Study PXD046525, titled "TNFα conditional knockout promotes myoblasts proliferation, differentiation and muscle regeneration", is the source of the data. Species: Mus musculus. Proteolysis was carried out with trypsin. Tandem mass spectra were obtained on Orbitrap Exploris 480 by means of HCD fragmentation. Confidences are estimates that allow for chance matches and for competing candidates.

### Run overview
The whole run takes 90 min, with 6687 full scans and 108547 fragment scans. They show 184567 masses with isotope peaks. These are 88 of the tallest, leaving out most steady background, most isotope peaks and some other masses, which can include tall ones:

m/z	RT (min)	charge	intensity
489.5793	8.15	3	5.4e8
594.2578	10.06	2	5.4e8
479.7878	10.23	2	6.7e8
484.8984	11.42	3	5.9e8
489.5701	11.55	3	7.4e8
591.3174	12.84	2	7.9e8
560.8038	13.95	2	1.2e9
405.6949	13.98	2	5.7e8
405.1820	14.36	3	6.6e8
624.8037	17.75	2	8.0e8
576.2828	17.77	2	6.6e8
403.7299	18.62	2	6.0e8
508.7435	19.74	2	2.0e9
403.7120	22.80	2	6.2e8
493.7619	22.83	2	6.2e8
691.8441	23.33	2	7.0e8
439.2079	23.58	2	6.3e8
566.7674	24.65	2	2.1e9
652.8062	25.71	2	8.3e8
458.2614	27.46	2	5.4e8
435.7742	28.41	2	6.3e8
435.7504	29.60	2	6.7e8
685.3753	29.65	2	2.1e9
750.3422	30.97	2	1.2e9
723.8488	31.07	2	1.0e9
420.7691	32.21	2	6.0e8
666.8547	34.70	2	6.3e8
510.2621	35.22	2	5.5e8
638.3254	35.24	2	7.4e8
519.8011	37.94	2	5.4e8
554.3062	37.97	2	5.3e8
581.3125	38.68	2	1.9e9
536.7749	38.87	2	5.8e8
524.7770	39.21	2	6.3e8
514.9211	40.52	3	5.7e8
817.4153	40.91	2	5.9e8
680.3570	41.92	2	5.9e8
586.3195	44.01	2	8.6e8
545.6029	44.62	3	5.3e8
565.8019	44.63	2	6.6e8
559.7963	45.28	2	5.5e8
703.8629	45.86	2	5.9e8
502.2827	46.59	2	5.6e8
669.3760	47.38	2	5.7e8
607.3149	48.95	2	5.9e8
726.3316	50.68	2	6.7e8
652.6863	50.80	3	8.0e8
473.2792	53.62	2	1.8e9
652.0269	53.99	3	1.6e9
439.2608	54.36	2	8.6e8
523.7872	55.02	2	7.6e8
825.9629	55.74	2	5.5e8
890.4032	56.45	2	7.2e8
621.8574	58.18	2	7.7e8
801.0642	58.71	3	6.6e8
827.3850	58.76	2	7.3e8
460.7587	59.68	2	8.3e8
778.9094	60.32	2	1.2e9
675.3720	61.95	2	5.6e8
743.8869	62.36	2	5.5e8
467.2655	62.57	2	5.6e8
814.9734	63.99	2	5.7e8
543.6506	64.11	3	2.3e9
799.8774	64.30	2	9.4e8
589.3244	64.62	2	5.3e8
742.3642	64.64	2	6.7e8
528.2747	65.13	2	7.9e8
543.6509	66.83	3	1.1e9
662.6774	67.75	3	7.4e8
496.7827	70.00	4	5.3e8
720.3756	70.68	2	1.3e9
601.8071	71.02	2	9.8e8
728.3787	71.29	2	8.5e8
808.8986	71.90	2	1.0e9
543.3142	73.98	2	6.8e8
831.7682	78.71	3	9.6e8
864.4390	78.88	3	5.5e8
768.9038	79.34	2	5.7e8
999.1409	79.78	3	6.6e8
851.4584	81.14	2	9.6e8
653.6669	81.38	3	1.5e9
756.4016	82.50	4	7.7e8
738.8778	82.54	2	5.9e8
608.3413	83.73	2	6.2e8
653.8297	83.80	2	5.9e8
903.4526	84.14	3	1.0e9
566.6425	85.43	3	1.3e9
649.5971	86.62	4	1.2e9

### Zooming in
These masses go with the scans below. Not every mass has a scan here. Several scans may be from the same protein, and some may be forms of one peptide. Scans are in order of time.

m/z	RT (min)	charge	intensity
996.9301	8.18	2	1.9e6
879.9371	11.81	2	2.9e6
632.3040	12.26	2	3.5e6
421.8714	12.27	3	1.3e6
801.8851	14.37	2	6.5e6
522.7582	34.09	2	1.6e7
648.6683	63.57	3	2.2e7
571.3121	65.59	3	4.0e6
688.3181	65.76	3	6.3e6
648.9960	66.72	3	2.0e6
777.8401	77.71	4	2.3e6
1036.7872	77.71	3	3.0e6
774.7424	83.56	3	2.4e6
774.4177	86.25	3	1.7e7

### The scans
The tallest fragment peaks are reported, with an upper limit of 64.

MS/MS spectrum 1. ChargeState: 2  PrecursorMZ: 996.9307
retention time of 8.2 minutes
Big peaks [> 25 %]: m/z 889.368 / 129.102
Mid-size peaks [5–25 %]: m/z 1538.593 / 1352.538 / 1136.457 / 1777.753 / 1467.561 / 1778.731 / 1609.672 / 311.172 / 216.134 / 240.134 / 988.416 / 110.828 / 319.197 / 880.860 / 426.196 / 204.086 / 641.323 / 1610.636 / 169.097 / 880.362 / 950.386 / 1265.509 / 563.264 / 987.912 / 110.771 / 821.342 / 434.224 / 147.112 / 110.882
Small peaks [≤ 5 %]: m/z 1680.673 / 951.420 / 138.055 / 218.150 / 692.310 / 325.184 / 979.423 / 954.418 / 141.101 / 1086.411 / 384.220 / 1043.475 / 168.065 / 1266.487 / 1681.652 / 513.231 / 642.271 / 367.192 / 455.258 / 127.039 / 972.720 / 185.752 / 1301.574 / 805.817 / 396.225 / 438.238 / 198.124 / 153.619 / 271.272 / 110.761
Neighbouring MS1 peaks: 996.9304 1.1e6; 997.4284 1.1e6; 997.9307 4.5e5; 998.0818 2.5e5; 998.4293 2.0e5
Fragment assignments:
| m/z | ion |
|---|---|
| 147.11 | y_1 +K |
| 218.15 | y_2 +A |
| 319.20 | y_3 +T |
| 434.22 | y_4 +D |
| 563.26 | y_5 +E |
| 692.31 | y_6 +E |
| 821.34 | y_7 +E |
| 950.39 | y_8 +E |
| 1136.46 | y_10 +GE |
| 1265.51 | y_11 +E |
| 1352.54 | y_12 +S |
| 1467.56 | y_13 +D |
| 1538.59 | y_14 +A |
| 1680.67 | y_16 +AA |
| 1777.75 | y_17 +P |
| 889.37 | y_17++ |
| 216.13 | b_2 +SK |
| 384.22 | b_4 +PA |
| 455.26 | b_5 +A |
| 641.32 | b_7 +AD |
| 1043.48 | b_11 |
| 129.10 | y_1-H2O |
| 880.36 | y_17-H2O++ |
| 880.86 | y_17-NH3++ |
| 198.12 | b_2-H2O |
| 367.19 | b_4-NH3 |
| 438.24 | b_5-NH3 |
| 513.23 | b_11-H2O++ |
| 642.27 | b_13-H2O++ |
| 987.91 | precursor-H2O++ |
| 988.42 | precursor-NH3++ |
| 141.10 | PA-CO internal |
| 169.10 | PA internal |
| 240.13 | PAA internal |
| 311.17 | PAAA internal |
| 426.20 | PAAAD internal |
Best hit: SKPAAADSEGEEEEEDTAK (confident)
Protein: ATP-binding cassette sub-family F member 1 (Abcf1, Q6P542)

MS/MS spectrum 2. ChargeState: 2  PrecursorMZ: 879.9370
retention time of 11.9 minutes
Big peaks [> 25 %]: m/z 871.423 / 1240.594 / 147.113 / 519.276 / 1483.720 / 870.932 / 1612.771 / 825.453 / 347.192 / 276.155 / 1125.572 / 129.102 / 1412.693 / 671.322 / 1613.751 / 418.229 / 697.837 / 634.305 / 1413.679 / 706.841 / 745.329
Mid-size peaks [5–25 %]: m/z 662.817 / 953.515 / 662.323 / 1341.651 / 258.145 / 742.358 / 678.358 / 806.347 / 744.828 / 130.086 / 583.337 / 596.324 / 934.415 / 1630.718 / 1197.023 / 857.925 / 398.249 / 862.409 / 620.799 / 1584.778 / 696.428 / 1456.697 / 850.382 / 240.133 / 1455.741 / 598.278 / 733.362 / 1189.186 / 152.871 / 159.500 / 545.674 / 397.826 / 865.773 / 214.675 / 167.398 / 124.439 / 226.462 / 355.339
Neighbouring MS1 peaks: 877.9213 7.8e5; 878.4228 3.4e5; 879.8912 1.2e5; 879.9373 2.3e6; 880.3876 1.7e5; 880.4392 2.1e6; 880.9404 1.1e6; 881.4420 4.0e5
Fragment assignments:
| m/z | ion |
|---|---|
| 147.11 | y_1 +K |
| 276.16 | y_2 +E |
| 347.19 | y_3 +A |
| 418.23 | y_4 +A |
| 519.28 | y_5 +T |
| 634.31 | y_6 +D |
| 806.35 | y_8 +GD |
| 934.42 | y_9 +Q |
| 745.33 | y_14++ |
| 398.25 | b_3 +RLQ |
| 583.34 | b_5 +GQ |
| 696.43 | b_6 +L |
| 825.45 | b_7 +E |
| 953.52 | b_8 +Q |
| 1125.57 | b_10 +GD |
| 1240.59 | b_11 +D |
| 620.80 | b_11++ |
| 1341.65 | b_12 +T |
| 671.32 | b_12++ |
| 1412.69 | b_13 +A |
| 706.84 | b_13++ |
| 1483.72 | b_14 +A |
| 742.36 | b_14++ |
| 1612.77 | b_15 +E |
| 129.10 | y_1-H2O |
| 130.09 | y_1-NH3 |
| 258.15 | y_2-H2O |
| 1584.78 | y_15-H2O |
| 662.32 | b_12-H2O++ |
| 662.82 | b_12-NH3++ |
| 697.84 | b_13-H2O++ |
| 733.36 | b_14-H2O++ |
| 870.93 | precursor-H2O++ |
| 871.42 | precursor-NH3++ |
Best hit: RLQGQLEQGDDTAAEK (confident)
Protein: ATP-binding cassette sub-family F member 1 (Abcf1, Q6P542)

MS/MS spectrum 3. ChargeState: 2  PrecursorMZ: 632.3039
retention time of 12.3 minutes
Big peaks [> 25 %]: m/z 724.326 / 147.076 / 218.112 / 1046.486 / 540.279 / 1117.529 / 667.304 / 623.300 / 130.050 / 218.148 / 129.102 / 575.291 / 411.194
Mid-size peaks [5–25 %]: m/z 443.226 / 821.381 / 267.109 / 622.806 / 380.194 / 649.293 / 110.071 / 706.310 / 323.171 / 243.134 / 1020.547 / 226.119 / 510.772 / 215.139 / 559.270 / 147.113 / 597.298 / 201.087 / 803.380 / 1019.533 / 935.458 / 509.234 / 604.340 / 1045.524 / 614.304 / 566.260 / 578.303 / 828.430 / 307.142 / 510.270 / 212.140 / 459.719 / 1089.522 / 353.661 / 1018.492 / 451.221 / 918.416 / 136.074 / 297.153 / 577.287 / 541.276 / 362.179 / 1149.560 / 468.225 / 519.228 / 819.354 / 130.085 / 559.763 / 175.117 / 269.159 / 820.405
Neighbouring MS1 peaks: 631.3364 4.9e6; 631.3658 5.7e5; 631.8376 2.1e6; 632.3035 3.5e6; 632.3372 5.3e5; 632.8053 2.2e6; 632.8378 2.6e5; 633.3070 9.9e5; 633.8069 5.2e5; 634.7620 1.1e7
Fragment assignments:
| m/z | ion |
|---|---|
| 147.08 | y_1 +Q |
| 218.11 | y_2 +A |
| 443.23 | y_4 +PQ |
| 540.28 | y_5 +P |
| 597.30 | y_6 +G |
| 267.11 | b_2 +HE |
| 380.19 | b_3 +I |
| 509.23 | b_4 +E |
| 566.26 | b_5 +G |
| 667.30 | b_6 +T |
| 724.33 | b_7 +G |
| 821.38 | b_8 +P |
| 411.19 | b_8++ |
| 459.72 | b_9++ +P |
| 1046.49 | b_10 +Q |
| 1117.53 | b_11 +A |
| 559.27 | b_11++ |
| 130.05 | y_1-NH3 |
| 201.09 | y_2-NH3 |
| 362.18 | b_3-H2O |
| 649.29 | b_6-H2O |
| 706.31 | b_7-H2O |
| 353.66 | b_7-H2O++ |
| 803.38 | b_8-H2O |
| 1018.49 | a_10 |
| 623.30 | precursor-H2O++ |
| 215.14 | EI-CO internal |
| 226.12 | PQ internal |
| 243.13 | EI internal |
| 297.15 | PQA internal |
| 323.17 | PPQ internal |
| 110.07 | imm H |
Best hit: HEIEGTGPPQAQ (confident)
Protein: Protein Niban 2 (Niban2, Q8R1F1)

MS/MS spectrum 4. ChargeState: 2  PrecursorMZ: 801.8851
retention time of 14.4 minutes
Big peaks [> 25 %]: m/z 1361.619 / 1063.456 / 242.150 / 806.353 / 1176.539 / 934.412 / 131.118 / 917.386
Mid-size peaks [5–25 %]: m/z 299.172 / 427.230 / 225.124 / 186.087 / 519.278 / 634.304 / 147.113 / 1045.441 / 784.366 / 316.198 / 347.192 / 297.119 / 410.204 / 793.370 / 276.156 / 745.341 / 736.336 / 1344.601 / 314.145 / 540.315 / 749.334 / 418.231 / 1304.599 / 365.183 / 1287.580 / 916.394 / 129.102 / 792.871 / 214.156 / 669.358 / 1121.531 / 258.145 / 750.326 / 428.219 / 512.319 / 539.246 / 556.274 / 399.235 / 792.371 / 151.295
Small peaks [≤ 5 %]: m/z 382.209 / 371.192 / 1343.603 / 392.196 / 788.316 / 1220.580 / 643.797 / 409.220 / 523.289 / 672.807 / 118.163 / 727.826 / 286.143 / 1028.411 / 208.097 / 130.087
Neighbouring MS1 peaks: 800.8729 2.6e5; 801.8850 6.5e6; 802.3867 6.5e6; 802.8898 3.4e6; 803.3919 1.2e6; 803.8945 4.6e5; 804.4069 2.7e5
Against scan 2, this peptide measures about 156.10 Da lighter. Recurring here: scan 2's y_2, y_3, y_4, y_5, y_6, y_8, y_9 and y_14++. Shifted by that mass: scan 2's b_3 to 242.15 (b_2 here), b_5 to 427.23 (b_4 here), b_6 to 540.32 (b_5 here), b_7 to 669.36 (b_6 here).
Fragment assignments:
| m/z | ion |
|---|---|
| 147.11 | y_1 +K |
| 276.16 | y_2 +E |
| 347.19 | y_3 +A |
| 418.23 | y_4 +A |
| 519.28 | y_5 +T |
| 634.30 | y_6 +D |
| 749.33 | y_7 +D |
| 806.35 | y_8 +G |
| 934.41 | y_9 +Q |
| 1063.46 | y_10 +E |
| 1176.54 | y_11 +L |
| 1304.60 | y_12 +Q |
| 1361.62 | y_13 +G |
| 745.34 | y_14++ +Q |
| 242.15 | b_2 +LQ |
| 299.17 | b_3 +G |
| 427.23 | b_4 +Q |
| 540.32 | b_5 +L |
| 669.36 | b_6 +E |
| 129.10 | y_1-H2O |
| 130.09 | y_1-NH3 |
| 258.15 | y_2-H2O |
| 916.39 | y_9-H2O |
| 917.39 | y_9-NH3 |
| 1045.44 | y_10-H2O |
| 1287.58 | y_12-NH3 |
| 643.80 | y_12-H2O++ |
| 1343.60 | y_13-H2O |
| 1344.60 | y_13-NH3 |
| 672.81 | y_13-NH3++ |
| 736.34 | y_14-H2O++ |
| 225.12 | b_2-NH3 |
| 409.22 | b_4-H2O |
| 410.20 | b_4-NH3 |
| 523.29 | b_5-NH3 |
| 214.16 | a_2 |
| 399.24 | a_4 |
| 512.32 | a_5 |
| 793.37 | precursor-NH3++ |
| 186.09 | QG internal |
| 314.15 | QGQ internal |
| 371.19 | QLE internal |
Best hit: LQGQLEQGDDTAAEK (confident)
Protein: ATP-binding cassette sub-family F member 1 (Abcf1, Q6P542)

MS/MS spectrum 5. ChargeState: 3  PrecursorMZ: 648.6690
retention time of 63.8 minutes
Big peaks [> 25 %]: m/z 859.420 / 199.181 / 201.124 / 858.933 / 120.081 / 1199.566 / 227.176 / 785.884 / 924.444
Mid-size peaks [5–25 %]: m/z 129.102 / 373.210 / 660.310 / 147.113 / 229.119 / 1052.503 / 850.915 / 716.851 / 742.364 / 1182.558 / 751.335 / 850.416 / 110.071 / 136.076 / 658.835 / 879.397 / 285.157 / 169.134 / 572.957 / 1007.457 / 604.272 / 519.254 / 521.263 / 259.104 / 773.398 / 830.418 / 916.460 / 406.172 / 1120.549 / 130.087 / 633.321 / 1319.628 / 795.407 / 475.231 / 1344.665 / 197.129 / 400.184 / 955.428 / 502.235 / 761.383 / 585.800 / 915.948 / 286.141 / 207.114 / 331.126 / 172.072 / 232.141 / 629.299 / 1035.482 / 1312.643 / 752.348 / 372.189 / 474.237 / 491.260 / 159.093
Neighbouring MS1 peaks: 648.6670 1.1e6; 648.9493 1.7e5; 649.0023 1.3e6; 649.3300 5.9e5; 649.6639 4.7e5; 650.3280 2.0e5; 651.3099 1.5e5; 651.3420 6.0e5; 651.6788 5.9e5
Fragment assignments:
| m/z | ion |
|---|---|
| 147.11 | y_1 +K |
| 633.32 | y_5 |
| 761.38 | y_6 +Q |
| 924.44 | y_7 +Y |
| 1052.50 | y_8 +Q |
| 1199.57 | y_9 +F |
| 1312.64 | y_10 +L |
| 742.36 | y_12++ +GN |
| 785.88 | y_13++ +S |
| 859.42 | y_14++ +F |
| 915.95 | y_15++ +I |
| 227.18 | b_2 +II |
| 129.10 | y_1-H2O |
| 130.09 | y_1-NH3 |
| 372.19 | y_6-H2O++ |
| 1035.48 | y_8-NH3 |
| 1182.56 | y_9-NH3 |
| 850.42 | y_14-H2O++ |
| 850.92 | y_14-NH3++ |
| 199.18 | a_2 |
| 172.07 | GN internal |
| 259.10 | SGN internal |
| 285.16 | GNL internal |
| 406.17 | FSGN internal |
| 120.08 | imm F |
| 136.08 | imm Y |
Best hit: IIFSGNLFQYQEDNKK (confident)
Protein: Protein Niban 2 (Niban2, Q8R1F1)

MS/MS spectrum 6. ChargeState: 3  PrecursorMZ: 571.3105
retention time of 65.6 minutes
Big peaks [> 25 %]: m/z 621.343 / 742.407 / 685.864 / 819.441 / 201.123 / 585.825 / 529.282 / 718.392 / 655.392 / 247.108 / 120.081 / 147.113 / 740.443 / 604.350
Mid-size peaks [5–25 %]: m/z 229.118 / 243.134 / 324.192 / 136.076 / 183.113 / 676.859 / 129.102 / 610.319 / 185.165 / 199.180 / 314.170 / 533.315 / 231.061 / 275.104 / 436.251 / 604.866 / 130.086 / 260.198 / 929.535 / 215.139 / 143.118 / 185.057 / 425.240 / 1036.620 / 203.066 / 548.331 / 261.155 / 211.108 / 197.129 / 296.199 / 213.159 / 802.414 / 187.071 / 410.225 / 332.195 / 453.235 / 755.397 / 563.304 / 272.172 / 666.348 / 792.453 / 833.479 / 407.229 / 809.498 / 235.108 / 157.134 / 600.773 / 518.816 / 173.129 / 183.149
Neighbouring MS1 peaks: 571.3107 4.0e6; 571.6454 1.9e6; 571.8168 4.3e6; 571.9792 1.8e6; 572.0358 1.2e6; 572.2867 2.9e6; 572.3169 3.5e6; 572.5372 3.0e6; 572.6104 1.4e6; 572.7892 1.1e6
Fragment assignments:
| m/z | ion |
|---|---|
| 272.17 | y_2 +PR |
| 436.25 | y_7++ |
| 529.28 | y_9++ +GE |
| 585.83 | y_10++ +L |
| 621.34 | y_11++ +A |
| 685.86 | y_12++ +E |
| 742.41 | y_13++ +L |
| 229.12 | b_2 +EV |
| 755.40 | y_6-NH3 |
| 676.86 | y_12-H2O++ |
| 211.11 | b_2-H2O |
| 324.19 | b_3-H2O |
| 453.24 | b_4-H2O |
| 201.12 | a_2 |
| 185.17 | VL-CO internal |
| 187.07 | GE internal |
| 213.16 | VL internal |
| 215.14 | LE-CO internal |
| 243.13 | LE internal |
| 314.17 | LEA internal |
Best hit: EVLEALGEVMVNRPR (confident)
Protein: ATP-binding cassette sub-family F member 1 (Abcf1, Q6P542)

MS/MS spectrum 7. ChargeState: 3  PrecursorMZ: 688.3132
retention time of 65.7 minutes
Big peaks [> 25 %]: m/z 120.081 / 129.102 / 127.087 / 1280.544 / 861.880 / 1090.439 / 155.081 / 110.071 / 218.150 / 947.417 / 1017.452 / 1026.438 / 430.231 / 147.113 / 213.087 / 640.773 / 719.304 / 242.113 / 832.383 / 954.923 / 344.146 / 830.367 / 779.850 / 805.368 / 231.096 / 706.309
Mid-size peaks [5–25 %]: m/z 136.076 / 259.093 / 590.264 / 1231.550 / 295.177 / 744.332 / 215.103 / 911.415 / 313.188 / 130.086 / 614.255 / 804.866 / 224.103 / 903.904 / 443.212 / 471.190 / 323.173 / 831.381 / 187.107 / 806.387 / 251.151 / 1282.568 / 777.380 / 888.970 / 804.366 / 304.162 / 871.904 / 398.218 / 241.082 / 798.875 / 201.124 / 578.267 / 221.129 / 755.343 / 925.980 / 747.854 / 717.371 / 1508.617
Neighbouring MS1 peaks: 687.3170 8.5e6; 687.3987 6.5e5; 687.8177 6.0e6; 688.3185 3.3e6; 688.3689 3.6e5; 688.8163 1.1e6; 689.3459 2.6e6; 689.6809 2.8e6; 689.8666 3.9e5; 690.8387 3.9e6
Fragment assignments: none made
Best hit: no reliable match

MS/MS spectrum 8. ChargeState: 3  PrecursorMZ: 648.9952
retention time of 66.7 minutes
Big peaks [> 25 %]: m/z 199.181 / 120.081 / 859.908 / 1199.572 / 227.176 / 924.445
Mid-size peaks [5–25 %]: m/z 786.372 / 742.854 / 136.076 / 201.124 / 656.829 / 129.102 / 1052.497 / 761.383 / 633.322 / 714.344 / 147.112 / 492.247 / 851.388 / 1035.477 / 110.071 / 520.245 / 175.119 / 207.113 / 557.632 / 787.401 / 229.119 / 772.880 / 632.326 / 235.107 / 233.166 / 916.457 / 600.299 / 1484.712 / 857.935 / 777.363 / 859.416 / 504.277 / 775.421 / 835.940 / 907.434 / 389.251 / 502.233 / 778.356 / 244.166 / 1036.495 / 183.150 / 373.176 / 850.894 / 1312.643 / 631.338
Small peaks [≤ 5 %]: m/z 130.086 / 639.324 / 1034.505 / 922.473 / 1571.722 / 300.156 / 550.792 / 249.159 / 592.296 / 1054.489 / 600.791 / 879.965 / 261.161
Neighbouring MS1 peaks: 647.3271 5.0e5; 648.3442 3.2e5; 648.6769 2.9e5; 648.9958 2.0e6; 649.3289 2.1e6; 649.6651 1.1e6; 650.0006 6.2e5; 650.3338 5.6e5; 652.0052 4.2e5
Relative to scan 5, this peptide measures about 0.98 Da heavier. Shared peaks include scan 5's b_2, y_1, y_6, y_7, y_8 and y_9. Moved by the same mass, divided by the ion's charge: that scan's y_12++ to 742.85, y_13++ to 786.37, y_14++ to 859.91, y_15++ to 916.46.
Fragment assignments:
| m/z | ion |
|---|---|
| 147.11 | y_1 +K |
| 389.25 | y_3 +NK |
| 504.28 | y_4 +D |
| 761.38 | y_6 +QE |
| 924.45 | y_7 +Y |
| 1052.50 | y_8 +Q |
| 1199.57 | y_9 +F |
| 600.30 | y_9++ |
| 656.83 | y_10++ +L |
| 714.34 | y_11++ +N(deam) |
| 1484.71 | y_12 +G |
| 742.85 | y_12++ |
| 1571.72 | y_13 +S |
| 786.37 | y_13++ |
| 859.91 | y_14++ +F |
| 916.46 | y_15++ +I |
| 227.18 | b_2 +II |
| 633.32 | b_6 |
| 1312.64 | b_11 |
| 129.10 | y_1-H2O |
| 130.09 | y_1-NH3 |
| 1034.51 | y_8-H2O |
| 1035.48 | y_8-NH3 |
| 777.36 | y_13-H2O++ |
| 850.89 | y_14-H2O++ |
| 851.39 | y_14-NH3++ |
| 907.43 | y_15-H2O++ |
| 199.18 | a_2 |
| 201.12 | N(deam)L-CO internal |
| 207.11 | FS-CO internal |
| 229.12 | N(deam)L internal |
| 233.17 | IF-CO internal |
| 235.11 | FS internal |
| 261.16 | IF internal |
| 120.08 | imm F |
| 136.08 | imm Y |
Best hit: IIFSGN(deam)LFQYQEDNKK (confident)
Protein: Protein Niban 2 (Niban2, Q8R1F1)

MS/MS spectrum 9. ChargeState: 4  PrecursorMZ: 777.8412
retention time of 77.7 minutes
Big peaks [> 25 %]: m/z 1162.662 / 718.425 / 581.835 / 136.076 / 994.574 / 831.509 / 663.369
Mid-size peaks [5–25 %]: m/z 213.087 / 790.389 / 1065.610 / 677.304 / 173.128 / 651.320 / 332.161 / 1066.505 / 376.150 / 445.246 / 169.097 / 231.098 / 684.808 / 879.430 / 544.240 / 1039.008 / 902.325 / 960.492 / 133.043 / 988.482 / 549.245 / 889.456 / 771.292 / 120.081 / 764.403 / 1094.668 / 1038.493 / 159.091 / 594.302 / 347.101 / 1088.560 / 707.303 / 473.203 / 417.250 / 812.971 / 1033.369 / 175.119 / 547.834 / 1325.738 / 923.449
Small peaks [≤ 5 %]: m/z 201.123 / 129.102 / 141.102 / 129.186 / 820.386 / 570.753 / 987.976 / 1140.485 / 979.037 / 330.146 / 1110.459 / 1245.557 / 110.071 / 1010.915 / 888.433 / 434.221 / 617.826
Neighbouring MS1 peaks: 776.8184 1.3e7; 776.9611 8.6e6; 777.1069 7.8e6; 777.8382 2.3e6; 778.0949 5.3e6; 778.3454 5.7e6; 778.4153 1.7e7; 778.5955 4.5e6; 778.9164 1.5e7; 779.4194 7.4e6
Fragment assignments:
| m/z | ion |
|---|---|
| 175.12 | y_1 +R |
| 434.22 | y_3 +C(cam)V |
| 549.25 | y_4 +D |
| 677.30 | y_5 +Q |
| 790.39 | y_6 +L |
| 889.46 | y_7 +V |
| 960.49 | y_8 +A |
| 1088.56 | y_9 +Q |
| 923.45 | y_15++ |
| 987.98 | y_16++ +E |
| 1038.49 | y_17++ +T |
| 771.29 | b_5 |
| 902.33 | b_6 +M |
| 1033.37 | b_7 +M |
| 1010.92 | b_15++ |
| 1110.46 | b_17++ +QA |
| 330.15 | y_5-H2O++ |
| 110.07 | imm H |
| 120.08 | imm F |
| 133.04 | imm C(cam) |
| 136.08 | imm Y |
| 159.09 | imm W |
| 988.48 | y_16++ isotope |
Best hit: HYYFC(cam)MMTEAEQDKWQAVLQDC(cam)VR (confident)
Protein: Protein Niban 2 (Niban2, Q8R1F1)
Looks chimeric with: ETYPAYLPLYVAR, 2+, precursor 778.41. Ions: b_2 231.10, y_6 718.43, y_7 831.51, y_8 994.57, y_9 1065.61, y_10 1162.66

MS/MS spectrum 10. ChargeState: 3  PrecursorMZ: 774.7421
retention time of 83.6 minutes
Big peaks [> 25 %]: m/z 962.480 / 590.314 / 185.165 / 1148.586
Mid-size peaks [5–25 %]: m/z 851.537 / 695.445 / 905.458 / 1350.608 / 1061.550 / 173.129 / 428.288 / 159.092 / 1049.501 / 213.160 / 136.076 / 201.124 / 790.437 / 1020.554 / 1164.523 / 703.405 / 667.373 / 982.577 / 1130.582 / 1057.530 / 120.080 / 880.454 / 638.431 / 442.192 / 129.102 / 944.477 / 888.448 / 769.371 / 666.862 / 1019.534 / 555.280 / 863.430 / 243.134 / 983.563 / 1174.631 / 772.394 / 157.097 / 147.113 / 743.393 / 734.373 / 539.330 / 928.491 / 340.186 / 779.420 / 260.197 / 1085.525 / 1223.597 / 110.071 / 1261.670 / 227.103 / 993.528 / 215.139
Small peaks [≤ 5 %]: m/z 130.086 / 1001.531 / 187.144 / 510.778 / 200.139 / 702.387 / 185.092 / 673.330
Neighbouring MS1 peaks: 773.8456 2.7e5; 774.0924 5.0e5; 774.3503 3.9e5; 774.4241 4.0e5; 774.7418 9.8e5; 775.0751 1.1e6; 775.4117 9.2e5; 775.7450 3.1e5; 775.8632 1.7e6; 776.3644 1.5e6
Fragment assignments:
| m/z | ion |
|---|---|
| 147.11 | y_1 +K |
| 590.31 | y_6 |
| 703.41 | y_7 +L |
| 790.44 | y_8 +S |
| 905.46 | y_9 +N(deam) |
| 962.48 | y_10 +G |
| 1061.55 | y_11 +V |
| 1174.63 | y_12 +L |
| 213.16 | b_2 +VL |
| 743.39 | b_7 |
| 1019.53 | b_9 +YL |
| 1148.59 | b_10 +E |
| 1261.67 | b_11 +L |
| 129.10 | y_1-H2O |
| 130.09 | y_1-NH3 |
| 944.48 | y_10-H2O |
| 888.45 | b_8-H2O |
| 1001.53 | b_9-H2O |
| 1130.58 | b_10-H2O |
| 185.17 | a_2 |
| 157.10 | VG internal |
| 173.13 | SL-CO internal |
| 187.14 | LT-CO internal |
| 201.12 | SL internal |
| 215.14 | LT internal |
| 243.13 | LE internal |
| 136.08 | imm Y |
Best hit: VLTSVDQYLELVGN(deam)SLPGTTSK (confident)
Protein: Protein Niban 2 (Niban2, Q8R1F1)

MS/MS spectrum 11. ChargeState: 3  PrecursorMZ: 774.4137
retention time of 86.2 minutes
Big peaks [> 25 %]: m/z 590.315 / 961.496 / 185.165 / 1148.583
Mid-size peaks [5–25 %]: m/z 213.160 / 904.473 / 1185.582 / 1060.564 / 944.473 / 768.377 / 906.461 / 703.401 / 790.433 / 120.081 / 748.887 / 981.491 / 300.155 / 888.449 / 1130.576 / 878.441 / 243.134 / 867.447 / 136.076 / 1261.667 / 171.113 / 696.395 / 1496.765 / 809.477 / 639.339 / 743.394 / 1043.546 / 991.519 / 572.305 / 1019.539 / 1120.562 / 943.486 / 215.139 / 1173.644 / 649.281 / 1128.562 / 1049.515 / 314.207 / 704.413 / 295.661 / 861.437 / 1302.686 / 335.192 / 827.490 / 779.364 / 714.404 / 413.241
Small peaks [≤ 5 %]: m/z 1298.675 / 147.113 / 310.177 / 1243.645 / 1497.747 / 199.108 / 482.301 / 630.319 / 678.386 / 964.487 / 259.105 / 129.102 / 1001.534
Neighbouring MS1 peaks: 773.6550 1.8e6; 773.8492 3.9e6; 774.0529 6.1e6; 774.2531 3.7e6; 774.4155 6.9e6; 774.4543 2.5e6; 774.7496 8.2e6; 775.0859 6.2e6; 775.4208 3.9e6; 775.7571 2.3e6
Compared with scan 10, this peptide measures about 0.99 Da lighter. Shared peaks include scan 10's b_7, b_9, b_10, b_11, y_1, y_6, y_7 and y_8. Shifted by that mass: that scan's y_9 to 904.47, y_10 to 961.50, y_11 to 1060.56, y_12 to 1173.64.
Fragment assignments:
| m/z | ion |
|---|---|
| 147.11 | y_1 +K |
| 335.19 | y_3 +TS |
| 590.32 | y_6 +PGT |
| 295.66 | y_6++ |
| 703.40 | y_7 +L |
| 790.43 | y_8 +S |
| 904.47 | y_9 +N |
| 961.50 | y_10 +G |
| 1060.56 | y_11 +V |
| 1173.64 | y_12 +L |
| 1302.69 | y_13 +E |
| 213.16 | b_2 +VL |
| 314.21 | b_3 +T |
| 743.39 | b_7 |
| 906.46 | b_8 +Y |
| 1019.54 | b_9 +L |
| 1148.58 | b_10 +E |
| 1261.67 | b_11 +L |
| 129.10 | y_1-H2O |
| 572.31 | y_6-H2O |
| 943.49 | y_10-H2O |
| 944.47 | y_10-NH3 |
| 1043.55 | y_11-NH3 |
| 482.30 | b_5-H2O |
| 888.45 | b_8-H2O |
| 1001.53 | b_9-H2O |
| 1130.58 | b_10-H2O |
| 185.17 | a_2 |
| 215.14 | LT internal |
| 243.13 | LE internal |
| 259.11 | GNS internal |
| 136.08 | imm Y |
Best hit: VLTSVDQYLELVGNSLPGTTSK (confident)
Protein: Protein Niban 2 (Niban2, Q8R1F1)

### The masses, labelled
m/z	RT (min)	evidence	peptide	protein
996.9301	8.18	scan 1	SKPAAADSEGEEEEEDTAK	Abcf1
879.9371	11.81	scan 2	RLQGQLEQGDDTAAEK	Abcf1
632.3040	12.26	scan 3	HEIEGTGPPQAQ	Niban2
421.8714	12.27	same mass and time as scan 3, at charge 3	HEIEGTGPPQAQ	Niban2
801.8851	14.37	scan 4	LQGQLEQGDDTAAEK	Abcf1
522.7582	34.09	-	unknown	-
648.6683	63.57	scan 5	IIFSGNLFQYQEDNKK	Niban2
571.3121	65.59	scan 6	EVLEALGEVMVNRPR	Abcf1
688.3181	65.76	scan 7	unknown	-
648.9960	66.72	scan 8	IIFSGN(deam)LFQYQEDNKK	Niban2
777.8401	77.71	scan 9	HYYFC(cam)MMTEAEQDKWQAVLQDC(cam)VR	Niban2
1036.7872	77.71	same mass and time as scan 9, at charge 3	HYYFC(cam)MMTEAEQDKWQAVLQDC(cam)VR	Niban2
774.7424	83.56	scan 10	VLTSVDQYLELVGN(deam)SLPGTTSK	Niban2
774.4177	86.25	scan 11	VLTSVDQYLELVGNSLPGTTSK	Niban2

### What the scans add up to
- Scans 1, 2, 4 and 6: 4 peptides of ATP-binding cassette sub-family F member 1 (Abcf1, Q6P542). These scans cover residues 187-205, 388-403 and 822-836 of its 837 residues.
- Scans 3, 5, 8, 9, 10 and 11: 4 peptides of Protein Niban 2 (Niban2, Q8R1F1). These scans cover residues 46-57, 69-84, 124-145 and 169-192 of its 749 residues.